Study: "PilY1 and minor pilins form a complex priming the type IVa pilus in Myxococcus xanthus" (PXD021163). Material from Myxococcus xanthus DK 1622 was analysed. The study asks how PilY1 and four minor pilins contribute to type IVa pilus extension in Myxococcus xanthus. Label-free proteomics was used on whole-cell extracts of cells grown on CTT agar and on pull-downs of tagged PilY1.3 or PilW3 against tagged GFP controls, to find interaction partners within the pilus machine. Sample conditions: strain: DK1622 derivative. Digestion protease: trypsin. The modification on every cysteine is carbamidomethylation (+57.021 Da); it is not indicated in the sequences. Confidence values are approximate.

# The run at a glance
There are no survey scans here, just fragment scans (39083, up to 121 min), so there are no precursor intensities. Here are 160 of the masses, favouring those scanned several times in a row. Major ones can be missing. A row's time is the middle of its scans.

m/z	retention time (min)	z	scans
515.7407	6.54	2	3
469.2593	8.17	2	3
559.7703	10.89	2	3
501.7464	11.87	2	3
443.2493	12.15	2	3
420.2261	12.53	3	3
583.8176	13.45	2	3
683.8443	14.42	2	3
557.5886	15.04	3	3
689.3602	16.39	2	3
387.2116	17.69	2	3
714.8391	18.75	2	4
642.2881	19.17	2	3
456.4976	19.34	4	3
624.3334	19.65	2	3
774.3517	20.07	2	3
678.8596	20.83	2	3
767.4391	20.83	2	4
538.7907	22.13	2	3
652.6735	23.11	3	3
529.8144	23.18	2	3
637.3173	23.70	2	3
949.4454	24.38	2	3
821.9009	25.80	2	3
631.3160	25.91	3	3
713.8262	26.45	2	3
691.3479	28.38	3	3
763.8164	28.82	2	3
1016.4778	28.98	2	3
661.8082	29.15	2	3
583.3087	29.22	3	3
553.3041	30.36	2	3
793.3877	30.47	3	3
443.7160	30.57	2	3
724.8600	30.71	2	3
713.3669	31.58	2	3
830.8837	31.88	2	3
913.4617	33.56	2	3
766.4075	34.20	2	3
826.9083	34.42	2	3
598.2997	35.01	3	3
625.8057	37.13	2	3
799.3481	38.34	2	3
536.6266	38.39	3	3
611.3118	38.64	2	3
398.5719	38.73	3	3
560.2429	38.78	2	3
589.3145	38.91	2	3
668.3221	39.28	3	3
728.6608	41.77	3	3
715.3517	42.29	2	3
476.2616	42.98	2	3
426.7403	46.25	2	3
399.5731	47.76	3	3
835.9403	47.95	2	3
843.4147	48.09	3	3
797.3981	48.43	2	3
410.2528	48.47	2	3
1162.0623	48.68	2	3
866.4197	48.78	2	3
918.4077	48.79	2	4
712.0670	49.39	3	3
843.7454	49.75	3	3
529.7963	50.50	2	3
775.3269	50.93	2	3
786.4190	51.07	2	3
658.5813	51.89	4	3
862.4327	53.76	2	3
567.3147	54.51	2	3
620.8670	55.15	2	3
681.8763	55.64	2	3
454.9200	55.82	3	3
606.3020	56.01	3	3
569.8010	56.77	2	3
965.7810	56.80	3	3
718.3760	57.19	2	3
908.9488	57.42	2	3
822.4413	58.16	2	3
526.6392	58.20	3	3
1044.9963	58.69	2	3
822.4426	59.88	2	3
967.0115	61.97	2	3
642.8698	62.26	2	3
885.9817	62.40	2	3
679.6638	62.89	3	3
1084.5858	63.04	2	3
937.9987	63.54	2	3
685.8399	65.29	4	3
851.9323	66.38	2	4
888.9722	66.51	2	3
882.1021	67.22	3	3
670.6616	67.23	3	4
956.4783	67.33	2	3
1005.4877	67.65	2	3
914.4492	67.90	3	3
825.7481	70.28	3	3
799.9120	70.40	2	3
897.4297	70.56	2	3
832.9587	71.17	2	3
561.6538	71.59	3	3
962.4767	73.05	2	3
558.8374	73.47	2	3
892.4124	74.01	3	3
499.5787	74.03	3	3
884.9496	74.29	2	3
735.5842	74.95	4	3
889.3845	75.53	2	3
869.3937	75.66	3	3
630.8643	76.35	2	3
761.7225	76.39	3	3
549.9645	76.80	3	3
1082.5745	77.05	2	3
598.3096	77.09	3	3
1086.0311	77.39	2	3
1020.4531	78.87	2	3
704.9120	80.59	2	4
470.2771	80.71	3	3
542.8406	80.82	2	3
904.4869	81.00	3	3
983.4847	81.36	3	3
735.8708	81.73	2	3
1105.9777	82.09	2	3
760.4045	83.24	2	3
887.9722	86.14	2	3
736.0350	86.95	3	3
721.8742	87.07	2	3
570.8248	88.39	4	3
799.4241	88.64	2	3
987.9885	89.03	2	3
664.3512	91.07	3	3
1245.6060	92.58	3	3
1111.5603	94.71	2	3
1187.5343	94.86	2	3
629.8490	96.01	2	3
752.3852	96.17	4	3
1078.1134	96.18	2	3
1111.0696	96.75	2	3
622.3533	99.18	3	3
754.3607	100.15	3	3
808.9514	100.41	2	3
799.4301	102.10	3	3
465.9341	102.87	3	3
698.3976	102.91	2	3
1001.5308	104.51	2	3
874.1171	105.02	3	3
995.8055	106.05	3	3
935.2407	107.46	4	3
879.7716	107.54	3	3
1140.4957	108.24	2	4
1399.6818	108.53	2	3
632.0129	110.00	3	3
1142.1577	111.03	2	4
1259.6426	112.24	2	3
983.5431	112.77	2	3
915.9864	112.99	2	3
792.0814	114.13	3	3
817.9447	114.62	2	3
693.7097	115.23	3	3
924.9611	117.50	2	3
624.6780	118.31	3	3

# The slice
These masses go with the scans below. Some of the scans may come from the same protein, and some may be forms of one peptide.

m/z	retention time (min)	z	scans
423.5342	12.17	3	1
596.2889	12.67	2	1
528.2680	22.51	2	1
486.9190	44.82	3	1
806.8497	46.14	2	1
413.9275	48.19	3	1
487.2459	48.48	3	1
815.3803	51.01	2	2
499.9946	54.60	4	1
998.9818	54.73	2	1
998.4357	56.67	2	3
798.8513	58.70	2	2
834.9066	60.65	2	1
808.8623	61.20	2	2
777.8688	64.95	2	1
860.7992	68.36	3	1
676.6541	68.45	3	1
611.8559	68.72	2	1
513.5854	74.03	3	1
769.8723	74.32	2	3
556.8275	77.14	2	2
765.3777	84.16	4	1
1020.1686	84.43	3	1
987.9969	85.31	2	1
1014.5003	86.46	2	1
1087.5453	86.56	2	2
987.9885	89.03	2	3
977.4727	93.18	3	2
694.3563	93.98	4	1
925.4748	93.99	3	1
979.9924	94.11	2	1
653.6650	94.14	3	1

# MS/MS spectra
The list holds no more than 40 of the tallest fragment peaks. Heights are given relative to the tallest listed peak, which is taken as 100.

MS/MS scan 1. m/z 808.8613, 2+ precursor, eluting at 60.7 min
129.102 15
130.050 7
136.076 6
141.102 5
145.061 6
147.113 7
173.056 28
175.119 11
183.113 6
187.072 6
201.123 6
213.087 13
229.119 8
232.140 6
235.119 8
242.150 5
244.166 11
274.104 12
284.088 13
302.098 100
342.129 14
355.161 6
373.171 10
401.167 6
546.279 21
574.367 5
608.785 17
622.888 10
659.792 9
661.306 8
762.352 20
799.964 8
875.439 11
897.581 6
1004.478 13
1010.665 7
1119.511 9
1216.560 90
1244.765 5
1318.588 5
Annotation: 175.119: y1 +R, 232.140: y2 +G, 546.279: y4 +WQ, 661.306: y5 +D, 762.352: y6 +T, 875.439: y7 +L, 1004.478: y8 +E, 1119.511: y9 +D, 1216.560: y10 +P, 608.785: y10^2, 173.056: b2 +DG, 302.098: b3 +E, 401.167: b4 +V, 284.088: b3-18, 145.061: a2, 274.104: a3, 373.171: a4, 187.072: internal GE, 201.123: internal EV-28, 213.087: internal PD, 229.119: internal EV, 342.129: internal PDE
Possible sequences:
1) DGEVPDELTDWQGR, 99%
Source protein: Phosphoenolpyruvate carboxykinase [GTP] (pckG, Q1DCV2)

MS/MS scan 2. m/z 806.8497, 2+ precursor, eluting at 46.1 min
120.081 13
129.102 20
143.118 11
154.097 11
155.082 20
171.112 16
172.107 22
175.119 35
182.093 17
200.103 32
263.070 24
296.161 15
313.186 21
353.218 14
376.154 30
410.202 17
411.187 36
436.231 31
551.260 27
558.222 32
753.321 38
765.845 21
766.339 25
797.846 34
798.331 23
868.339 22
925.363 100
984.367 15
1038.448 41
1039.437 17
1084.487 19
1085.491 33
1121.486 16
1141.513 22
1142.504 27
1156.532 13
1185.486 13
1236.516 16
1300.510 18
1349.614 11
Annotation: 175.119: y1 +R, 436.231: y3 +FN, 551.260: y4 +D, 753.321: y6 +SD, 868.339: y7 +D, 925.363: y8 +G, 1038.448: y9 +L, 1185.486: y10 +M(+15.99), 1300.510: y11 +D, 200.103: b2 +QA, 313.186: b3 +L, 1121.486: y10-64, 1236.516: y11-64, 182.093: b2-18, 296.161: b3-17, 410.202: b4-18, 411.187: b4-17, 558.222: b5-17, 172.107: a2, 797.846: p-18^2, 798.331: p-17^2, 143.118: internal LG-28, 171.112: internal LG, 263.070: internal DM(+15.99), 376.154: internal LDM(+15.99), 120.081: imm F
Possible sequences:
1) QALDM(+15.99)LGDSDDFNR, 99%
Source protein: Phosphoenolpyruvate carboxykinase [GTP] (pckG, Q1DCV2)

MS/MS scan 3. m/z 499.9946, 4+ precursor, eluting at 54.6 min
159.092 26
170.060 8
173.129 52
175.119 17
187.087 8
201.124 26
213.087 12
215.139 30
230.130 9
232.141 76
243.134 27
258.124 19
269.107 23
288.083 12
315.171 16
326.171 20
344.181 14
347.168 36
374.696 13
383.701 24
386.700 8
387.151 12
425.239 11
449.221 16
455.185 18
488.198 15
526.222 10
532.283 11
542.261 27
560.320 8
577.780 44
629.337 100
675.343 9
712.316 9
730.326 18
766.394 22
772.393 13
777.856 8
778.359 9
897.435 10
Annotation: 175.119: y1 +R, 232.141: y2 +G, 347.168: y3 +D, 159.092: y4^3 +K, 532.283: y5 +G, 629.337: y6 +P, 315.171: y6^2, 766.394: y7 +H, 383.701: y7^2, 897.435: y8 +M, 449.221: y8^2, 542.261: y9^2 +W, 577.780: y10^2 +A, 777.856: y14^2, 243.134: b2 +IE, 344.181: b3 +T, 730.326: b7, 374.696: y7-18^2, 326.171: b3-18, 425.239: b4-18, 712.316: b7-18, 215.139: a2, 173.129: internal TV-28, 201.124: internal TV, 230.130: internal AW-28, 258.124: internal AW, 269.107: internal MH, 288.083: internal GDD, 387.151: internal VGDD, 455.185: internal WMH, 526.222: internal AWMH, 778.359: y14^2 13C
Possible sequences:
1) IETVGDDIAWMHPGKDGR, 99%
Source protein: Phosphoenolpyruvate carboxykinase [GTP] (pckG, Q1DCV2)

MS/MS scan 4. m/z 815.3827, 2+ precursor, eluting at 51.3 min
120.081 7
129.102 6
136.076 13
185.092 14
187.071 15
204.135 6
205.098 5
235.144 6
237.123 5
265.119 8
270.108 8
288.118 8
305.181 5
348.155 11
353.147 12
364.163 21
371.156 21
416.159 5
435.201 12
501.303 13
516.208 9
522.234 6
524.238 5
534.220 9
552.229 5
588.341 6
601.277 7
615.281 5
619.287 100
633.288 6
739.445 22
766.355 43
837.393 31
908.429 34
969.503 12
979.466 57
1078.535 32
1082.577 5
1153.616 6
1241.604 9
Annotation: 204.135: y2 +GK, 364.163: y3 +C, 435.201: y4 +A, 522.234: y5 +S, 619.287: y6 +P, 766.355: y7 +F, 837.393: y8 +A, 908.429: y9 +A, 979.466: y10 +A, 1078.535: y11 +V, 1241.604: y12 +Y, 187.071: b2 +GE, 288.118: b3 +T, 552.229: b5 +TY, 129.102: y1-18, 601.277: y6-18, 270.108: b3-18, 371.156: b4-18, 534.220: b5-18, 633.288: b6-18, 524.238: a5, 185.092: internal PS, 237.123: internal TY-28, 265.119: internal TY, 416.159: internal PSAC, 120.081: imm F, 136.076: imm Y
Possible sequences:
1) GETTYVAAAFPSACGK, 99%
Source protein: Phosphoenolpyruvate carboxykinase [GTP] (pckG, Q1DCV2)

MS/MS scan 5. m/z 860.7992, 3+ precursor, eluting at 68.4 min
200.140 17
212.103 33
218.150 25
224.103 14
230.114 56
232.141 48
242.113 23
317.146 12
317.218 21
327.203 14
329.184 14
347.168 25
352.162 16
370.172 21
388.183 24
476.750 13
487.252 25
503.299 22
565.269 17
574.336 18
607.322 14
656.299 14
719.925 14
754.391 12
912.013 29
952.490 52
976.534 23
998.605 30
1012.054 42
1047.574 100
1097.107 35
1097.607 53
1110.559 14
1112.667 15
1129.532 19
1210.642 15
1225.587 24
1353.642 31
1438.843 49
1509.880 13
Annotation: 218.150: y2 +AK, 317.218: y3 +V, 503.299: y4 +W, 574.336: y5 +A, 998.605: y9, 1438.843: y13, 719.925: y13^2, 1509.880: y14 +A, 912.013: y17^2 +GQQ, 976.534: y18^2 +E, 1012.054: y19^2 +A, 1047.574: y20^2 +A, 1097.107: y21^2 +V, 388.183: b4, 487.252: b5 +V, 200.140: y2-18, 242.113: b3-18, 370.172: b4-18, 212.103: internal NP, 230.114: internal TQ, 317.146: internal STQ, 327.203: internal PTK, 329.184: internal TQV, 1097.607: y21^2 13C
Possible sequences:
1) ASTQVAAEGQQAPTKNPTLLAWVAK, 99%
Source protein: Phosphoenolpyruvate carboxykinase [GTP] (pckG, Q1DCV2)

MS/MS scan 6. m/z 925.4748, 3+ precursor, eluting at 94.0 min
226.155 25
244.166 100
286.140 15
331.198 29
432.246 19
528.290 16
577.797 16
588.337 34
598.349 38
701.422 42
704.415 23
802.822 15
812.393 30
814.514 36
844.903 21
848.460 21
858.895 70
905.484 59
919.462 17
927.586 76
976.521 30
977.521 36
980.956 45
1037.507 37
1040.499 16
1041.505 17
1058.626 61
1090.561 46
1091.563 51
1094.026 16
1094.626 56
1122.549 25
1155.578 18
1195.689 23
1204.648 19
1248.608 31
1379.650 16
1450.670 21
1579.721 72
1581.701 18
Annotation: 244.166: y2 +PK, 331.198: y3 +S, 432.246: y4 +T, 588.337: y6 +GV, 701.422: y7 +L, 814.514: y8 +I, 927.586: y9 +L, 1058.626: y10 +M, 1195.689: y11 +H, 598.349: y11^2, 1248.608: b11, 1379.650: b12 +M, 1450.670: b13 +A, 1579.721: b14 +E, 858.895: b15^2 +H, 980.956: b17^2 +ML, 1037.507: b18^2 +I, 1094.026: b19^2 +L, 1122.549: b20^2 +G, 226.155: y2-18, 919.462: p-18^3, 286.140: internal TSP
Possible sequences:
1) IGSYLGREEGWMAEHMLILGVTSPK, 99%
Source protein: Phosphoenolpyruvate carboxykinase [GTP] (pckG, Q1DCV2)

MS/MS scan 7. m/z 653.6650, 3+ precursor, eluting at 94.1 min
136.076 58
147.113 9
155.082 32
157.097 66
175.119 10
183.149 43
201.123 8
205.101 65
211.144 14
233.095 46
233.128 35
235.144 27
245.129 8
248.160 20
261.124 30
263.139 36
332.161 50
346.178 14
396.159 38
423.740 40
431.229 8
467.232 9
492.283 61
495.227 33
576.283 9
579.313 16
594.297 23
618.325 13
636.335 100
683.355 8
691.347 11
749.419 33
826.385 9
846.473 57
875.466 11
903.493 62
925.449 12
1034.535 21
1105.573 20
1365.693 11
Annotation: 147.113: y1 +K, 248.160: y2 +T, 492.283: y4 +PF, 579.313: y5 +S, 636.335: y6 +G, 749.419: y7 +I, 846.473: y8 +P, 423.740: y8^2, 903.493: y9 +G, 1034.535: y10 +M, 1105.573: y11 +A, 1365.693: y13 +PY, 233.095: b2 +TM, 396.159: b3 +Y, 495.227: b4 +V, 594.297: b5 +V, 691.347: b6 +P, 925.449: b8 +YA, 618.325: y6-18, 576.283: b5-18, 205.101: a2, 467.232: a4, 155.082: internal GP, 183.149: internal PI-28, 211.144: internal PI, 233.128: internal PY-28, 235.144: internal YV-28, 245.129: internal PF, 261.124: internal PY, 263.139: internal YV, 332.161: internal PYA, 346.178: internal PFT, 431.229: internal VPYA, 136.076: imm Y
Possible sequences:
1) TMYVVPYAMGPIGSPFTK, 99%
Source protein: Phosphoenolpyruvate carboxykinase [GTP] (pckG, Q1DCV2)

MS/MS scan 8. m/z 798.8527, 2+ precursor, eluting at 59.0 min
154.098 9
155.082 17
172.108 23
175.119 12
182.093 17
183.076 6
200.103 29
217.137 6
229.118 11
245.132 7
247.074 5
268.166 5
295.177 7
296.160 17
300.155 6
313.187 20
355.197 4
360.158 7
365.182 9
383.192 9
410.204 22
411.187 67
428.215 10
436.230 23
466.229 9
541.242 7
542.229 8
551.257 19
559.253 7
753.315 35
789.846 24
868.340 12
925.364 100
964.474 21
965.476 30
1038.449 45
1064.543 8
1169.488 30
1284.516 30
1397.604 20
Relative to scan 2, this peptide measures about 15.99 Da lighter. Shared peaks include that scan's b3, y1, y3, y4, y6, y7, y8 and y9. Shifted by that mass: that scan's y10 to 1169.488, y11 to 1284.516.
Annotation: 175.119: y1 +R, 436.230: y3 +FN, 551.257: y4 +D, 753.315: y6 +SD, 868.340: y7 +D, 925.364: y8 +G, 1038.449: y9 +L, 1169.488: y10 +M, 1284.516: y11 +D, 1397.604: y12 +L, 200.103: b2 +QA, 313.187: b3 +L, 428.215: b4 +D, 559.253: b5 +M, 182.093: b2-18, 183.076: b2-17, 295.177: b3-18, 296.160: b3-17, 410.204: b4-18, 411.187: b4-17, 541.242: b5-18, 542.229: b5-17, 172.108: a2, 789.846: p-18^2, 217.137: internal ML-28, 229.118: internal LD, 245.132: internal ML, 247.074: internal DM, 300.155: internal ALD, 360.158: internal LDM
Possible sequences:
1) QALDMLGDSDDFNR, 99%
Source protein: Phosphoenolpyruvate carboxykinase [GTP] (pckG, Q1DCV2)

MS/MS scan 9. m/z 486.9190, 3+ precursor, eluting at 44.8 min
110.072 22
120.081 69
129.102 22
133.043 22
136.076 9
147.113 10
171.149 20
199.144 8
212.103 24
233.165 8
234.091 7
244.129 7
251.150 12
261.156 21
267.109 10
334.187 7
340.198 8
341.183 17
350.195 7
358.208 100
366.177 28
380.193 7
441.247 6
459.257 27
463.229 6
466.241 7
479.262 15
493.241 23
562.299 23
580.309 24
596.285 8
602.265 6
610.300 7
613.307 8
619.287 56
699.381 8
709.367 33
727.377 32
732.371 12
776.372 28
Annotation: 147.113: y1 +K, 261.156: y2 +N, 358.208: y3 +P, 459.257: y4 +T, 619.287: y5 +C, 732.371: y6 +I, 366.177: b3 +VEH, 479.262: b4 +L, 580.309: b5 +T, 727.377: b6 +F, 129.102: y1-18, 244.129: y2-17, 340.198: y3-18, 341.183: y3-17, 441.247: y4-18, 602.265: y5-17, 562.299: b5-18, 709.367: b6-18, 699.381: a6, 212.103: internal PN, 251.150: internal HL, 267.109: internal EH, 380.193: internal EHL, 110.072: imm H, 120.081: imm F, 133.043: imm C(cam)
Possible sequences:
1) VEHLTFICTPNK, 99%
Source protein: Phosphoenolpyruvate carboxykinase [GTP] (pckG, Q1DCV2)

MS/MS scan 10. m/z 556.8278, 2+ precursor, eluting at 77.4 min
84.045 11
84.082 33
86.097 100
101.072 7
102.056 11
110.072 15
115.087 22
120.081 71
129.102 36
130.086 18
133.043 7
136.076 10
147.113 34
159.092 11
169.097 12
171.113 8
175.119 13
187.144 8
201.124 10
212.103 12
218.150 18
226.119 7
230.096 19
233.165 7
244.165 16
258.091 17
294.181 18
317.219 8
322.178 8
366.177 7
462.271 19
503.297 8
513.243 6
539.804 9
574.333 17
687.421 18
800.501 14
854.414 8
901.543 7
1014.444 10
Compared with scan 5, this peptide measures about 1467.73 Da lighter. The peaks in common include scan 5's y2, y3, y4 and y5.
Annotation: 147.113: y1 +K, 218.150: y2 +A, 317.219: y3 +V, 503.297: y4 +W, 574.333: y5 +A, 687.421: y6 +L, 800.501: y7 +L, 901.543: y8 +T, 212.103: b2 +NP, 129.102: y1-18, 130.086: y1-17, 201.124: y2-17, 84.082: imm K-17, 86.097: imm L/I, 159.092: imm W
Possible sequences:
1) NPTLLAWVAK, 99%
Source protein: Phosphoenolpyruvate carboxykinase [GTP] (pckG, Q1DCV2)

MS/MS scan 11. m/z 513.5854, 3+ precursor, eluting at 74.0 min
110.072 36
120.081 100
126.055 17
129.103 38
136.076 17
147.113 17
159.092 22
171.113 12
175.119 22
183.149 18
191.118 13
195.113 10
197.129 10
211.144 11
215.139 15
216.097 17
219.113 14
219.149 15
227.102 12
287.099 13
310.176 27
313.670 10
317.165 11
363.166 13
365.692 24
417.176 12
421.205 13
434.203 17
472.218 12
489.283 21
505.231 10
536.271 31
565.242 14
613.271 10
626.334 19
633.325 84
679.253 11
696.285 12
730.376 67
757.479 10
Annotation: 147.113: y1 +K, 310.176: y2 +Y, 536.271: y4 +PE, 633.325: y5 +P, 317.165: y5^2, 730.376: y6 +P, 365.692: y6^2, 216.097: b2 +TN, 363.166: b3 +F, 434.203: b4 +A, 565.242: b5 +M, 696.285: b6 +M, 129.103: y1-18, 421.205: y3-18, 417.176: b4-17, 679.253: b6-17, 183.149: internal IP-28, 191.118: internal FA-28, 195.113: internal PP, 211.144: internal IP, 219.113: internal FA, 227.102: internal PE, 120.081: imm F, 136.076: imm Y
Possible sequences:
1) TNFAMMIPPPEYK, 99%
Source protein: Phosphoenolpyruvate carboxykinase [GTP] (pckG, Q1DCV2)

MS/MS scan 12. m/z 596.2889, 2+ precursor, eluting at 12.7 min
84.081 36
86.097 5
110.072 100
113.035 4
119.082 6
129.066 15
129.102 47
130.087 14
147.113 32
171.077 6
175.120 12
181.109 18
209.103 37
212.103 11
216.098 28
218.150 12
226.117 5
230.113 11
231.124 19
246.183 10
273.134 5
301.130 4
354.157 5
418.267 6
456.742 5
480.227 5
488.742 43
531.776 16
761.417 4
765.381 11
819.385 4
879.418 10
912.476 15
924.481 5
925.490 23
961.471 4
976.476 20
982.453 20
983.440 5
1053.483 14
Annotation: 147.113: y1 +K, 218.150: y2 +A, 418.267: y4 +SI, 765.381: y7 +AM(+15.99)E, 879.418: y8 +N, 976.476: y9 +P, 488.742: y9^2, 216.098: b2 +TN, 129.102: y1-18, 130.087: y1-17, 912.476: y9-64, 456.742: y9-64^2, 84.081: imm K-17, 86.097: imm L/I
Possible sequences:
1) TNPNAM(+15.99)ESIAK, 99%
Source protein: Phosphoenolpyruvate carboxykinase [GTP] (pckG, Q1DCV2)

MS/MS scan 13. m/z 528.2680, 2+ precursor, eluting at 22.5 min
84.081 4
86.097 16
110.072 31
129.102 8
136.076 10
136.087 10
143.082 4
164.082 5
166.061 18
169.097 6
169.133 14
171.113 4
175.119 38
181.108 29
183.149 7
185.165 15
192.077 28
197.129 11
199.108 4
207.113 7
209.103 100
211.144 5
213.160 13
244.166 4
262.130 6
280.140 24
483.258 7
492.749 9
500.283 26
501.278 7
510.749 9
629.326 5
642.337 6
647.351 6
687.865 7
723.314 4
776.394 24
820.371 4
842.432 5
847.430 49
Annotation: 175.119: y1 +R, 500.283: y4 +PID, 629.326: y5 +E, 776.394: y6 +F, 847.430: y7 +A, 492.749: y8^2 +H, 209.103: b2 +AH, 280.140: b3 +A, 483.258: y4-17, 262.130: b3-18, 181.108: a2, 183.149: internal PI-28, 211.144: internal PI, 86.097: imm L/I, 110.072: imm H
Possible sequences:
1) AHAFEPIDR, 99%
Source protein: Recombination-associated protein RdgC (MXAN_3131, Q1D7N9)

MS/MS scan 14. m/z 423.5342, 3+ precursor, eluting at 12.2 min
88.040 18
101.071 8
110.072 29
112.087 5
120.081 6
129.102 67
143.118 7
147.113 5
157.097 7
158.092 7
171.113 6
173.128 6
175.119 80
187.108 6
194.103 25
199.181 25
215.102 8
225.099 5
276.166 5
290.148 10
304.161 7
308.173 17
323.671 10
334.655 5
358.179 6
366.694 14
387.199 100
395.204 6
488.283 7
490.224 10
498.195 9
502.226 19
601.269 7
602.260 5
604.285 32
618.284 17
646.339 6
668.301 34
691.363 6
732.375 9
Annotation: 175.119: y1 +R, 290.148: y2 +D, 387.199: y3 +P, 194.103: y3^2, 502.226: y4 +D, 171.113: b2 +GL, 308.173: b3 +H, 395.204: b4 +S, 668.301: b7 +TGD, 334.655: b7^2, 490.224: b10^2 +VDP, 158.092: y1-17, 143.118: a2, 187.108: internal DV-28, 215.102: internal DV, 225.099: internal HS, 88.040: imm D, 110.072: imm H, 112.087: imm R-17
Possible sequences:
1) GLHSTGDVDPDR, 99%
Source protein: Phosphoenolpyruvate carboxykinase [GTP] (pckG, Q1DCV2)

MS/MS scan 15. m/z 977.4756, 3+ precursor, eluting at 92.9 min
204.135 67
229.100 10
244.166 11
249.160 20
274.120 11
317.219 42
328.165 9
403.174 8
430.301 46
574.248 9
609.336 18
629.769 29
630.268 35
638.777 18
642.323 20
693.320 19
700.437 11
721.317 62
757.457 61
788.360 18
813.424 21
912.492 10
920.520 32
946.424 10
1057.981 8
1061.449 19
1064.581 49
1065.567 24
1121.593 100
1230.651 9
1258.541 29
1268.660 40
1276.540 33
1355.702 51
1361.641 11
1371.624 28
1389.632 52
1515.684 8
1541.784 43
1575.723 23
Annotation: 204.135: y2 +GK, 317.219: y3 +L, 430.301: y4 +L, 700.437: y7 +GNV, 757.457: y8 +G, 920.520: y9 +Y, 1064.581: y11 +SG, 1121.593: y12 +G, 1268.660: y13 +F, 1355.702: y14 +S, 1541.784: y15 +W, 574.248: b4, 721.317: b5 +F, 946.424: b7 +PQ, 1061.449: b8 +D, 1276.540: b10 +NT, 638.777: b10^2, 1389.632: b11 +I, 1575.723: b12 +W, 788.360: b12^2, 1258.541: b10-18, 629.769: b10-18^2, 630.268: b10-17^2, 1371.624: b11-18, 249.160: a2, 693.320: a5, 1361.641: a11, 274.120: internal IC, 328.165: internal GGNV
Possible sequences:
1) YICHFPQDNTIWSFGSGYGGNVLLGK, 90%
Source protein: Phosphoenolpyruvate carboxykinase [GTP] (pckG, Q1DCV2)

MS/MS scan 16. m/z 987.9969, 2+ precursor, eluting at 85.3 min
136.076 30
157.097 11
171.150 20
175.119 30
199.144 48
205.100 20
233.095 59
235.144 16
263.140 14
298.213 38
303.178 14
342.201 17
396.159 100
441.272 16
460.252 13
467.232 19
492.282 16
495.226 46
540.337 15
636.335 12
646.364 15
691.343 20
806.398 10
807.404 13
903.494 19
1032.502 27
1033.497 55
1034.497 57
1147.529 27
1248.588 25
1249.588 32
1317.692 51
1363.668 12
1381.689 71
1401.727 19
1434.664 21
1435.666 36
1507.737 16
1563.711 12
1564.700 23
Against scan 7, the neutral mass is about 16.01 Da heavier. Recurring here: that scan's b2, b3, b4, b6, y4, y6 and y9. Moved by the same mass: scan 7's y13 to 1381.689.
Annotation: 492.282: y4, 636.335: y6 +GS, 903.494: y9 +GPI, 1381.689: y13, 233.095: b2 +TM, 396.159: b3 +Y, 495.226: b4 +V, 691.343: b6 +VP, 1033.497: y10-17, 1317.692: y13-64, 1363.668: y13-18, 205.100: a2, 467.232: a4, 171.150: internal VV-28, 199.144: internal VV, 235.144: internal YV-28, 263.140: internal YV, 136.076: imm Y, 1034.497: y10-17 13C
Possible sequences:
1) TMYVVPYAM(+15.99)GPIGSPFTK, 90%
Source protein: Phosphoenolpyruvate carboxykinase [GTP] (pckG, Q1DCV2)

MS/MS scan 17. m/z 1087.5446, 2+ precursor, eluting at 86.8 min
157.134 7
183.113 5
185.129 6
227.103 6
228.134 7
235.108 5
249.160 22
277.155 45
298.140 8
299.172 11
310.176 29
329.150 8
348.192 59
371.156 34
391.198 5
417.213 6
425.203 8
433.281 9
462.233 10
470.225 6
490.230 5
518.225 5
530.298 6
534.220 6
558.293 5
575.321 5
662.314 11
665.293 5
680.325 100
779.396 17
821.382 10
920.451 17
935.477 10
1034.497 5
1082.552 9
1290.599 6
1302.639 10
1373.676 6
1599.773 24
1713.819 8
Annotation: 310.176: y2 +YK, 425.203: y3 +N(+0.98), 680.325: y6 +PGT, 779.396: y7 +V, 935.477: y9 +GV, 1082.552: y10 +F, 1302.639: y12 +GY, 1373.676: y13 +A, 1599.773: y15 +PE, 1713.819: y16 +N, 277.155: b2 +LY, 348.192: b3 +A, 575.321: b5 +IN, 662.314: y6-18, 558.293: b5-17, 249.160: a2, 157.134: internal AI-28, 185.129: internal AI, 227.103: internal PE, 228.134: internal IN, 235.108: internal YA, 298.140: internal PEA, 299.172: internal AIN, 371.156: internal PGTN(+0.98), 462.233: internal YAIN, 518.225: internal PEAGY, 534.220: internal PGTN(+0.98)Y, 665.293: internal PEAGYF
Possible sequences:
1) LYAINPEAGYFGVVPGTN(+0.98)YK, 99%
Source protein: Phosphoenolpyruvate carboxykinase [GTP] (pckG, Q1DCV2)

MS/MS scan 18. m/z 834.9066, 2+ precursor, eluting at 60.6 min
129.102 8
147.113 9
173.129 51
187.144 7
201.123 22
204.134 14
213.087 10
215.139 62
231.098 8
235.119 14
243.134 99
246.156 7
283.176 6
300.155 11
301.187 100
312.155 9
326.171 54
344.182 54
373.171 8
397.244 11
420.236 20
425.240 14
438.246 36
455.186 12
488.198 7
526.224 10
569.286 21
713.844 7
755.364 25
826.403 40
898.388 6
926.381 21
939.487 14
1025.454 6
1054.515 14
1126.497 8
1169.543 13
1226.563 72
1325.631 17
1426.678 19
Compared with scan 3, this peptide measures about 328.15 Da lighter. Shared peaks include that scan's b2 and b3. Moved by the same mass: that scan's y5 to 204.134 (y2 here), y6 to 301.187 (y3 here), y7 to 438.246 (y4 here), y8 to 569.286 (y5 here).
Annotation: 147.113: y1 +K, 204.134: y2 +G, 301.187: y3 +P, 438.246: y4 +H, 569.286: y5 +M, 755.364: y6 +W, 826.403: y7 +A, 939.487: y8 +I, 1054.515: y9 +D, 1169.543: y10 +D, 1226.563: y11 +G, 1325.631: y12 +V, 1426.678: y13 +T, 713.844: y13^2, 243.134: b2 +IE, 344.182: b3 +T, 129.102: y1-18, 283.176: y3-18, 420.236: y4-18, 326.171: b3-18, 425.240: b4-18, 215.139: a2, 173.129: internal TV-28, 201.123: internal TV, 213.087: internal ET-18, 231.098: internal ET, 235.119: internal HP, 300.155: internal DIA, 373.171: internal TVGD, 455.186: internal WMH, 526.224: internal AWMH
Possible sequences:
1) IETVGDDIAWMHPGK, 99%
Source protein: Phosphoenolpyruvate carboxykinase [GTP] (pckG, Q1DCV2)

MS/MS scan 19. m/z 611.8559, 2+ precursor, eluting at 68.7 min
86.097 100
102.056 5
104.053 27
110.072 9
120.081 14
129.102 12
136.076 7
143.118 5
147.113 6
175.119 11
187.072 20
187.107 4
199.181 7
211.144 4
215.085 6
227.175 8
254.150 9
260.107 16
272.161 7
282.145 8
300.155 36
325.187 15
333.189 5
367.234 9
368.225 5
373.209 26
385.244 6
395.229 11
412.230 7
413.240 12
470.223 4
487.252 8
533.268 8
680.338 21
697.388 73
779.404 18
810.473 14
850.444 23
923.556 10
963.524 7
Annotation: 147.113: y1 +K, 373.209: y3 +PE, 487.252: y4 +N, 697.388: y6 +PL, 810.473: y7 +I, 923.556: y8 +L, 187.072: b2 +EG, 300.155: b3 +I, 413.240: b4 +L, 129.102: y1-18, 470.223: y4-17, 282.145: b3-18, 395.229: b4-18, 102.056: a1, 272.161: a3, 385.244: a4, 199.181: internal IL-28, 211.144: internal IP, 227.175: internal IL, 325.187: internal PLN, 86.097: imm L/I
Possible sequences:
1) EGILIPLNPEK, 99%
Source protein: Phosphoenolpyruvate carboxykinase [GTP] (pckG, Q1DCV2)
Likely also present: GAMLAVFAESAR, charge 2, m/z 611.82; its peaks: 175.119: y1, 260.107: b3, 333.189: y3, 533.268: y5, 680.338: y6, 779.404: y7, 850.444: y8, 963.524: y9

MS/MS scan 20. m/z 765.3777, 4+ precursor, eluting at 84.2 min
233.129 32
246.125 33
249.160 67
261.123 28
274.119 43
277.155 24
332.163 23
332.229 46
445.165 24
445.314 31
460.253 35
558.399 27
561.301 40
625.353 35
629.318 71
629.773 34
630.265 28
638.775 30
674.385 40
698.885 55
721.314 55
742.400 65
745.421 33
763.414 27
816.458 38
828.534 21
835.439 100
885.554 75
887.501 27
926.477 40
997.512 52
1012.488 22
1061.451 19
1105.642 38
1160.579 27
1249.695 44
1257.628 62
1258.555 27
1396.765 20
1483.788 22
Against scan 15, this peptide measures about 128.08 Da heavier. The peaks in common include scan 15's b5, b8 and b10^2. Moved by the same mass: that scan's y8 to 885.554 (y9 here), y12 to 1249.695 (y13 here), y13 to 1396.765 (y14 here), y14 to 1483.788 (y15 here).
Annotation: 332.229: y3 +GKK, 445.314: y4 +L, 558.399: y5 +L, 828.534: y8 +GNV, 885.554: y9 +G, 1105.642: y11 +GY, 1249.695: y13 +GS, 625.353: y13^2, 1396.765: y14 +F, 698.885: y14^2, 1483.788: y15 +S, 742.400: y15^2, 835.439: y16^2 +W, 277.155: b2 +YI, 721.314: b5 +CHF, 1061.451: b8 +PQD, 638.775: b10^2 +NT, 629.773: b10-18^2, 630.265: b10-17^2, 249.160: a2, 246.125: internal WS-28, 274.119: internal WS, 445.165: internal CHF
Possible sequences:
1) YICHFPQDNTIWSFGSGYGGNVLLGKK, 99%
Source protein: Phosphoenolpyruvate carboxykinase [GTP] (pckG, Q1DCV2)

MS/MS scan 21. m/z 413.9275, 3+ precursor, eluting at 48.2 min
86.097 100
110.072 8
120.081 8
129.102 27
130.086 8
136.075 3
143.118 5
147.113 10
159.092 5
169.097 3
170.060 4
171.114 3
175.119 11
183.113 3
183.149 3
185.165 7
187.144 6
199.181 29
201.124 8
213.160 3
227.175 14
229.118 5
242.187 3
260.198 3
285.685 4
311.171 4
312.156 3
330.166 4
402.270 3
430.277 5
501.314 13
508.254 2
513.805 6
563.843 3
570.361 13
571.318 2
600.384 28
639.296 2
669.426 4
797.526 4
Annotation: 147.113: y1 +K, 260.198: y2 +L, 402.270: y4 +AA, 570.361: y6 +PA, 285.685: y6^2, 669.426: y7 +V, 797.526: y8 +K, 563.843: y11^2 +DTI, 229.118: b2 +ID, 330.166: b3 +T, 129.102: y1-18, 130.086: y1-17, 242.187: y2-18, 312.156: b3-18, 201.124: a2, 169.097: internal PA, 311.171: internal PAAA, 86.097: imm L/I
Possible sequences:
1) IDTIKVPAAALK, 99%
Source protein: Recombination-associated protein RdgC (MXAN_3131, Q1D7N9)

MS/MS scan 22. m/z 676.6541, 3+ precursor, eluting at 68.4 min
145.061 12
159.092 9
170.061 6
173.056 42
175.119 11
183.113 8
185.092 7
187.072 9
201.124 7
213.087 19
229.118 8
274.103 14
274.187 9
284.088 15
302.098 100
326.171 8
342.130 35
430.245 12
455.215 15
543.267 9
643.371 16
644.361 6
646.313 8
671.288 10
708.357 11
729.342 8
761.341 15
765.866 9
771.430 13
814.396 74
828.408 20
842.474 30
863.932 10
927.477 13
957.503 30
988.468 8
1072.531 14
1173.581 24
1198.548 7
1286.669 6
Relative to scan 1, the neutral mass is about 411.23 Da heavier. The peaks in common include that scan's b2 and b3. Moved by the same mass: scan 1's y2 to 643.371 (y5 here), y4 to 957.503 (y7 here), y5 to 1072.531 (y8 here), y6 to 1173.581 (y9 here), y7 to 1286.669 (y10 here).
Annotation: 430.245: y3 +PWK, 643.371: y5 +GR, 771.430: y6 +Q, 957.503: y7 +W, 1072.531: y8 +D, 1173.581: y9 +T, 1286.669: y10 +L, 708.357: y11^2 +E, 765.866: y12^2 +D, 814.396: y13^2 +P, 863.932: y14^2 +V, 173.056: b2 +DG, 302.098: b3 +E, 284.088: b3-18, 145.061: a2, 274.103: a3, 185.092: internal PD-28, 187.072: internal GE, 201.124: internal EV-28, 213.087: internal PD, 229.118: internal EV, 326.171: internal EVP, 342.130: internal PDE, 455.215: internal PDEL, 671.288: internal PDELTD, 159.092: imm W
Possible sequences:
1) DGEVPDELTDWQGRPWK, 99%
Source protein: Phosphoenolpyruvate carboxykinase [GTP] (pckG, Q1DCV2)

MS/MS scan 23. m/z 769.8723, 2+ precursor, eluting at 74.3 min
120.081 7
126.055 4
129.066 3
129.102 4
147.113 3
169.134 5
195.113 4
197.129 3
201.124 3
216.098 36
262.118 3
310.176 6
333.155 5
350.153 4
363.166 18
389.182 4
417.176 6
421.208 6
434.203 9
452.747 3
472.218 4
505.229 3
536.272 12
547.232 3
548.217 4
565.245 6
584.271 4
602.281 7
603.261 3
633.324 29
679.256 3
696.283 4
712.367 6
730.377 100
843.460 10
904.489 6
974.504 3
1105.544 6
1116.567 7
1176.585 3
The same neutral mass as scan 11, at another charge and at about the same time. Shared peaks include that scan's b4, b5, b6, y1, y2, y4, y5 and y6.
Annotation: 147.113: y1 +K, 310.176: y2 +Y, 536.272: y4 +PE, 633.324: y5 +P, 730.377: y6 +P, 843.460: y7 +I, 974.504: y8 +M, 1105.544: y9 +M, 1176.585: y10 +A, 216.098: b2 +TN, 363.166: b3 +F, 434.203: b4 +A, 565.245: b5 +M, 696.283: b6 +M, 129.102: y1-18, 421.208: y3-18, 712.367: y6-18, 417.176: b4-17, 547.232: b5-18, 548.217: b5-17, 679.256: b6-17, 195.113: internal PP, 262.118: internal NF, 333.155: internal NFA, 350.153: internal FAM, 584.271: internal PPPEY, 120.081: imm F
Possible sequences:
1) TNFAMMIPPPEYK, 99%
Source protein: Phosphoenolpyruvate carboxykinase [GTP] (pckG, Q1DCV2)

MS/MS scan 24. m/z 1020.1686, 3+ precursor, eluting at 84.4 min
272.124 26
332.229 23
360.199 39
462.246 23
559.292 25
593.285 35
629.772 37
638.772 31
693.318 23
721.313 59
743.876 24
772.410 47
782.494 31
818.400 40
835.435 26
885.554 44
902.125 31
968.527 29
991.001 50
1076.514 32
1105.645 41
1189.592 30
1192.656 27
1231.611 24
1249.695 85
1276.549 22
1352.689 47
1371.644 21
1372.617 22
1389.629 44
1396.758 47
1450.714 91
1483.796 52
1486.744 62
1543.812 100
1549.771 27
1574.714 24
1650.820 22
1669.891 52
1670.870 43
The same neutral mass as scan 20, at another charge and at about the same time. Recurring here: that scan's b10^2, y3, y9, y11, y13, y14, y15 and y16^2.
Annotation: 332.229: y3 +GKK, 885.554: y9, 1105.645: y11 +GY, 1192.656: y12 +S, 1249.695: y13 +G, 1396.758: y14 +F, 1483.796: y15 +S, 1669.891: y16 +W, 835.435: y16^2, 721.313: b5, 1276.549: b10, 638.772: b10^2, 1389.629: b11 +I, 991.001: y19-17^2, 629.772: b10-18^2, 1372.617: b11-17, 693.318: a5
Possible sequences:
1) YICHFPQDNTIWSFGSGYGGNVLLGKK, 90%
Source protein: Phosphoenolpyruvate carboxykinase [GTP] (pckG, Q1DCV2)

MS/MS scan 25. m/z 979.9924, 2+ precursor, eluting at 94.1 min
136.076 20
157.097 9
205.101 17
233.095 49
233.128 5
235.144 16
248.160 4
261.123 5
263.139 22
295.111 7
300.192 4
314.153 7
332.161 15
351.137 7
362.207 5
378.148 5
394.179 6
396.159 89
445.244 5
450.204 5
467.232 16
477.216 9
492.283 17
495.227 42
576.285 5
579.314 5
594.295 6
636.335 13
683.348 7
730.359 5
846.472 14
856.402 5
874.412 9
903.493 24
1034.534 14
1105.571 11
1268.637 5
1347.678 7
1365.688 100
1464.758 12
Same neutral mass as scan 7, in a different charge state and at about the same time. Recurring here: scan 7's y4, y5, y6, y8, y9, y10, y11 and y13.
Annotation: 248.160: y2 +TK, 492.283: y4 +PF, 579.314: y5 +S, 636.335: y6 +G, 846.472: y8 +PI, 903.493: y9 +G, 1034.534: y10 +M, 1105.571: y11 +A, 1268.637: y12 +Y, 1365.688: y13 +P, 683.348: y13^2, 1464.758: y14 +V, 233.095: b2 +TM, 396.159: b3 +Y, 495.227: b4 +V, 594.295: b5 +V, 1347.678: y13-18, 378.148: b3-18, 477.216: b4-18, 576.285: b5-18, 205.101: a2, 467.232: a4, 233.128: internal PY-28, 235.144: internal YV-28, 261.123: internal PY, 263.139: internal YV, 295.111: internal MY, 332.161: internal PYA, 362.207: internal YVV, 394.179: internal MYV, 136.076: imm Y
Possible sequences:
1) TMYVVPYAMGPIGSPFTK, 99%
Source protein: Phosphoenolpyruvate carboxykinase [GTP] (pckG, Q1DCV2)

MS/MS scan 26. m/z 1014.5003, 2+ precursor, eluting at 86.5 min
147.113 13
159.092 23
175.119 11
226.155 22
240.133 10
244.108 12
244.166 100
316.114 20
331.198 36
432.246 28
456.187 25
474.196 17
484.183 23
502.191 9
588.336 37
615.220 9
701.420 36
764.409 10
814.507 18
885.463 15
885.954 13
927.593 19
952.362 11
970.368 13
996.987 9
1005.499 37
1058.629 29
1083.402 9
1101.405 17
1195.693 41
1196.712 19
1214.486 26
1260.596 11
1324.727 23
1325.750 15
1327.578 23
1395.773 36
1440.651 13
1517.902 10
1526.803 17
Compared with scan 6, the neutral mass is about 746.42 Da lighter. Shared peaks include that scan's y3, y4, y6, y7, y8, y9, y10 and y11. Shifted by that mass: scan 6's b11 to 502.191 (b4 here).
Annotation: 147.113: y1 +K, 244.166: y2 +P, 331.198: y3 +S, 432.246: y4 +T, 588.336: y6 +GV, 701.420: y7 +L, 814.507: y8 +I, 927.593: y9 +L, 1058.629: y10 +M, 1195.693: y11 +H, 1324.727: y12 +E, 1395.773: y13 +A, 1526.803: y14 +M, 885.463: y16^2 +GW, 316.114: b3 +EEG, 502.191: b4 +W, 970.368: b8, 1101.405: b9 +M, 1214.486: b10 +L, 1327.578: b11 +I, 1440.651: b12 +L, 226.155: y2-18, 484.183: b4-18, 615.220: b5-18, 952.362: b8-18, 1083.402: b9-18, 474.196: a4, 1005.499: p-18^2, 244.108: internal GW, 159.092: imm W
Possible sequences:
1) EEGWMAEHMLILGVTSPK, 99%
Source protein: Phosphoenolpyruvate carboxykinase [GTP] (pckG, Q1DCV2)

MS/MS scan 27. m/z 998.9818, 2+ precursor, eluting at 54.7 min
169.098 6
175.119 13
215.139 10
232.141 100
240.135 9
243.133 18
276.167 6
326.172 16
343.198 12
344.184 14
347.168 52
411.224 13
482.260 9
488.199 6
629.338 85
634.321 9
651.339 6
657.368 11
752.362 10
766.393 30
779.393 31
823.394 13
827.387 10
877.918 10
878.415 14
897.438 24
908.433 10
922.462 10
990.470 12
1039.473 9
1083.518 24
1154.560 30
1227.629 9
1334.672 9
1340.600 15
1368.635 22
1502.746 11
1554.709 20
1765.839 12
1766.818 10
Same neutral mass as scan 3, at another charge and at about the same time. Shared peaks include scan 3's b2, b3, y1, y2, y3, y6, y7 and y8.
Annotation: 175.119: y1 +R, 232.141: y2 +G, 347.168: y3 +D, 629.338: y6 +PGK, 766.393: y7 +H, 897.438: y8 +M, 1083.518: y9 +W, 1154.560: y10 +A, 634.321: y11^2 +I, 1554.709: y14 +GDD, 827.387: y15^2 +V, 877.918: y16^2 +T, 243.133: b2 +IE, 344.184: b3 +T, 1368.635: b12, 1765.839: b16, 326.172: b3-18, 482.260: b5-18, 215.139: a2, 990.470: p-17^2, 878.415: y16^2 13C
Possible sequences:
1) IETVGDDIAWMHPGKDGR, 99%
Source protein: Phosphoenolpyruvate carboxykinase [GTP] (pckG, Q1DCV2)
Likely also present: TDAGPTNNWMEPEAAYTK, charge 2, m/z 998.44; its peaks: 411.224: y3, 779.393: y7, 908.433: y8, 1039.473: y9

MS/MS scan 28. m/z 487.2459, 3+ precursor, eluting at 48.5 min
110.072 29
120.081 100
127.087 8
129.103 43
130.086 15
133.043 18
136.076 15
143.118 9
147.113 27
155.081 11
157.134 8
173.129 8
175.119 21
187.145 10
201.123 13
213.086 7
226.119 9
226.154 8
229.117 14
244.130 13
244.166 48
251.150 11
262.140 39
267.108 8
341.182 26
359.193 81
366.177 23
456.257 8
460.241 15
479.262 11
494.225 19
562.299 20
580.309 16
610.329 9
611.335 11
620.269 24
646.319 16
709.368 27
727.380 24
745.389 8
Against scan 9, the neutral mass is about 0.98 Da heavier. The peaks in common include that scan's b3, b4, b5, b6 and y1. Shifted by that mass: that scan's y2 to 262.140, y3 to 359.193, y4 to 460.241, y5 to 620.269.
Annotation: 147.113: y1 +K, 262.140: y2 +N(+0.98), 359.193: y3 +P, 460.241: y4 +T, 620.269: y5 +C, 229.117: b2 +VE, 366.177: b3 +H, 479.262: b4 +L, 580.309: b5 +T, 727.380: b6 +F, 129.103: y1-18, 130.086: y1-17, 244.130: y2-18, 341.182: y3-18, 562.299: b5-18, 709.368: b6-18, 201.123: a2, 213.086: internal PN(+0.98), 251.150: internal HL, 267.108: internal EH, 110.072: imm H, 120.081: imm F, 133.043: imm C(cam)
Possible sequences:
1) VEHLTFICTPN(+0.98)K, 98%
Source protein: Phosphoenolpyruvate carboxykinase [GTP] (pckG, Q1DCV2)

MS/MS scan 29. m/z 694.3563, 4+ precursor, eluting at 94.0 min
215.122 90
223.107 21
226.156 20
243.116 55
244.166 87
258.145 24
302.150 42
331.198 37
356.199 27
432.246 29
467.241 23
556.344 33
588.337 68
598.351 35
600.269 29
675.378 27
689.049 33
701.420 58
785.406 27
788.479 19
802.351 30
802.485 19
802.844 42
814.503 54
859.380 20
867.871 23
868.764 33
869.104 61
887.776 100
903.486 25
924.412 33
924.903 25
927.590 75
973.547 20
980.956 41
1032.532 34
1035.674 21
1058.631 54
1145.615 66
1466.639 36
Same neutral mass as scan 6, in a different charge state and at about the same time. Shared peaks include scan 6's y3, y4, y6, y7, y8, y9, y10 and y11^2.
Annotation: 244.166: y2 +PK, 331.198: y3 +S, 432.246: y4 +T, 588.337: y6 +GV, 701.420: y7 +L, 814.503: y8 +I, 927.590: y9 +L, 1058.631: y10 +M, 598.351: y11^2 +H, 785.406: y21^3, 868.764: y23^3 +SY, 887.776: y24^3 +G, 258.145: b3 +IGS, 924.412: b16^2, 980.956: b17^2 +L, 226.156: y2-18, 869.104: y23^3 13C
Possible sequences:
1) IGSYLGREEGWMAEHMLILGVTSPK, 99%
Source protein: Phosphoenolpyruvate carboxykinase [GTP] (pckG, Q1DCV2)

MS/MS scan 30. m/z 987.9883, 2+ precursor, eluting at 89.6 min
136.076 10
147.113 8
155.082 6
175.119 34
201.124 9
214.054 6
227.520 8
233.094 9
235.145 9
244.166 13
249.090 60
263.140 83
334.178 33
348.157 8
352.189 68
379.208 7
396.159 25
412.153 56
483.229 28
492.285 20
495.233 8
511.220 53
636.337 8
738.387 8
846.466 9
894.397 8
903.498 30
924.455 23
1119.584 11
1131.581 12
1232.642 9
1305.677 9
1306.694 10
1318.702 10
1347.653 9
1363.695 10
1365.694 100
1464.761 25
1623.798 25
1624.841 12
The same precursor as scan 16, but 4 min later. A modification may sit on another residue here, which would move the fragments between the two sites. Shared peaks include scan 16's y4, y6 and y9.
Annotation: 147.113: y1 +K, 492.285: y4 +PFT, 636.337: y6 +GS, 846.466: y8 +PI, 903.498: y9 +G, 1365.694: y13, 1464.761: y14 +V, 249.090: b2 +TM(+15.99), 412.153: b3 +Y, 511.220: b4 +V, 1347.653: y13-18, 348.157: b3-64, 483.229: a4, 155.082: internal GP, 235.145: internal YV-28, 263.140: internal YV, 136.076: imm Y
Possible sequences:
1) TM(+15.99)YVVPYAMGPIGSPFTK, 99%
Source protein: Phosphoenolpyruvate carboxykinase [GTP] (pckG, Q1DCV2)

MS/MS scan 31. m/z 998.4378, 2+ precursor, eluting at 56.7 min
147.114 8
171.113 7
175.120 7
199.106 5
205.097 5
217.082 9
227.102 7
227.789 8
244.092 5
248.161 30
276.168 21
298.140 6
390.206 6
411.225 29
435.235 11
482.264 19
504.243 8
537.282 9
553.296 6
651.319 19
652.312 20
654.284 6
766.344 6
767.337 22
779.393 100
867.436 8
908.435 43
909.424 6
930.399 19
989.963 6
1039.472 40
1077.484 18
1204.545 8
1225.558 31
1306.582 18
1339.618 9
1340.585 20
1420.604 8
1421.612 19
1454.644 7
Annotation: 147.114: y1 +K, 248.161: y2 +T, 411.225: y3 +Y, 482.264: y4 +A, 553.296: y5 +A, 779.393: y7 +PE, 908.435: y8 +E, 1039.472: y9 +M, 1225.558: y10 +W, 1339.618: y11 +N, 217.082: b2 +TD, 171.113: internal PT-28, 199.106: internal PT, 227.102: internal EP, 244.092: internal DAG, 298.140: internal PEA
Possible sequences:
1) TDAGPTNNWMEPEAAYTK, 99%
Source protein: Phosphoenolpyruvate carboxykinase [GTP] (pckG, Q1DCV2)

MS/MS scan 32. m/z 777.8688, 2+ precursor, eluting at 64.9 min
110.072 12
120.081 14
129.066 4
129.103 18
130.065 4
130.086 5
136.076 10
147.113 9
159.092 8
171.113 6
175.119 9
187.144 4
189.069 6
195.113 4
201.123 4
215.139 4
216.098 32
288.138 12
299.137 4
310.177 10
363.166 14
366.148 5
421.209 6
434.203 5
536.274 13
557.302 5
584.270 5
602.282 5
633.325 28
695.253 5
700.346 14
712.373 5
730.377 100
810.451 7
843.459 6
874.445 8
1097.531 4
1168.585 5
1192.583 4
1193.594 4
Against scan 11, the neutral mass is about 15.99 Da heavier. Shared peaks include scan 11's b2, b3, b4, y1, y2, y4, y5 and y6.
Annotation: 147.113: y1 +K, 310.177: y2 +Y, 536.274: y4 +PE, 633.325: y5 +P, 730.377: y6 +P, 843.459: y7 +I, 1192.583: y10 +AMM(+15.99), 216.098: b2 +TN, 363.166: b3 +F, 434.203: b4 +A, 129.103: y1-18, 130.086: y1-17, 421.209: y3-18, 712.373: y6-18, 695.253: b6-17, 195.113: internal PP, 584.270: internal PPPEY, 120.081: imm F, 136.076: imm Y, 1193.594: y10 13C
Possible sequences:
1) TNFAMM(+15.99)IPPPEYK, 70%
2) TNFAM(+15.99)MIPPPEYK, 30%
Source protein: Phosphoenolpyruvate carboxykinase [GTP] (pckG, Q1DCV2)

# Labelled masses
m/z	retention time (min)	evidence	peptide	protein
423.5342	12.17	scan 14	GLHSTGDVDPDR	pckG
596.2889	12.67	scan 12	TNPNAM(+15.99)ESIAK	pckG
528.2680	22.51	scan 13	AHAFEPIDR	Recombination-associated protein RdgC (Q1D7N9)
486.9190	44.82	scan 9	VEHLTFICTPNK	pckG
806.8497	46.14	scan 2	QALDM(+15.99)LGDSDDFNR	pckG
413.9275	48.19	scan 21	IDTIKVPAAALK	Recombination-associated protein RdgC (Q1D7N9)
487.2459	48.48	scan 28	VEHLTFICTPN(+0.98)K	pckG
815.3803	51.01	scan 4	GETTYVAAAFPSACGK	pckG
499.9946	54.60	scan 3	IETVGDDIAWMHPGKDGR	pckG
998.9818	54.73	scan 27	IETVGDDIAWMHPGKDGR	pckG
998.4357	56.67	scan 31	TDAGPTNNWMEPEAAYTK	pckG
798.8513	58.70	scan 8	QALDMLGDSDDFNR	pckG
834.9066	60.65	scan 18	IETVGDDIAWMHPGK	pckG
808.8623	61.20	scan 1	DGEVPDELTDWQGR	pckG
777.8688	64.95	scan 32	TNFAMM(+15.99)IPPPEYK (site uncertain)	pckG
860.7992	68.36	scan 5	ASTQVAAEGQQAPTKNPTLLAWVAK	pckG
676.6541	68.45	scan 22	DGEVPDELTDWQGRPWK	pckG
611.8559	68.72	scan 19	EGILIPLNPEK	pckG
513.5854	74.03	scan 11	TNFAMMIPPPEYK	pckG
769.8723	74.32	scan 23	TNFAMMIPPPEYK	pckG
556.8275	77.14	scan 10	NPTLLAWVAK	pckG
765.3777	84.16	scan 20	YICHFPQDNTIWSFGSGYGGNVLLGKK	pckG
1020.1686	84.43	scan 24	YICHFPQDNTIWSFGSGYGGNVLLGKK	pckG
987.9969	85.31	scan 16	TMYVVPYAM(+15.99)GPIGSPFTK	pckG
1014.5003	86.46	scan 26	EEGWMAEHMLILGVTSPK	pckG
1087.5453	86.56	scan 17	LYAINPEAGYFGVVPGTN(+0.98)YK	pckG
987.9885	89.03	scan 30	TM(+15.99)YVVPYAMGPIGSPFTK	pckG
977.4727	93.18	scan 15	YICHFPQDNTIWSFGSGYGGNVLLGK	pckG
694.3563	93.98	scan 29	IGSYLGREEGWMAEHMLILGVTSPK	pckG
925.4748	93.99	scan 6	IGSYLGREEGWMAEHMLILGVTSPK	pckG
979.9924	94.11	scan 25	TMYVVPYAMGPIGSPFTK	pckG
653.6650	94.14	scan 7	TMYVVPYAMGPIGSPFTK	pckG

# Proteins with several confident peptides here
- Scans 1, 2, 3, 4, 5, 6, 7, 8, 9, 10, 11, 12, 14, 15, 16, 17, 18, 19, 20, 22, 23, 24, 25, 26, 27, 28, 29, 30, 31 and 32: 20 peptides of Phosphoenolpyruvate carboxykinase [GTP] (pckG, Q1DCV2). These scans cover residues 2-26, 56-66, 83-112, 125-142, 166-191, 193-219, 225-278, 282-330 and 351-367 of its 597 residues.
- Scans 13 and 21: 2 peptides of Recombination-associated protein RdgC (MXAN_3131, Q1D7N9). These scans cover residues 35-43 and 81-92 of its 214 residues.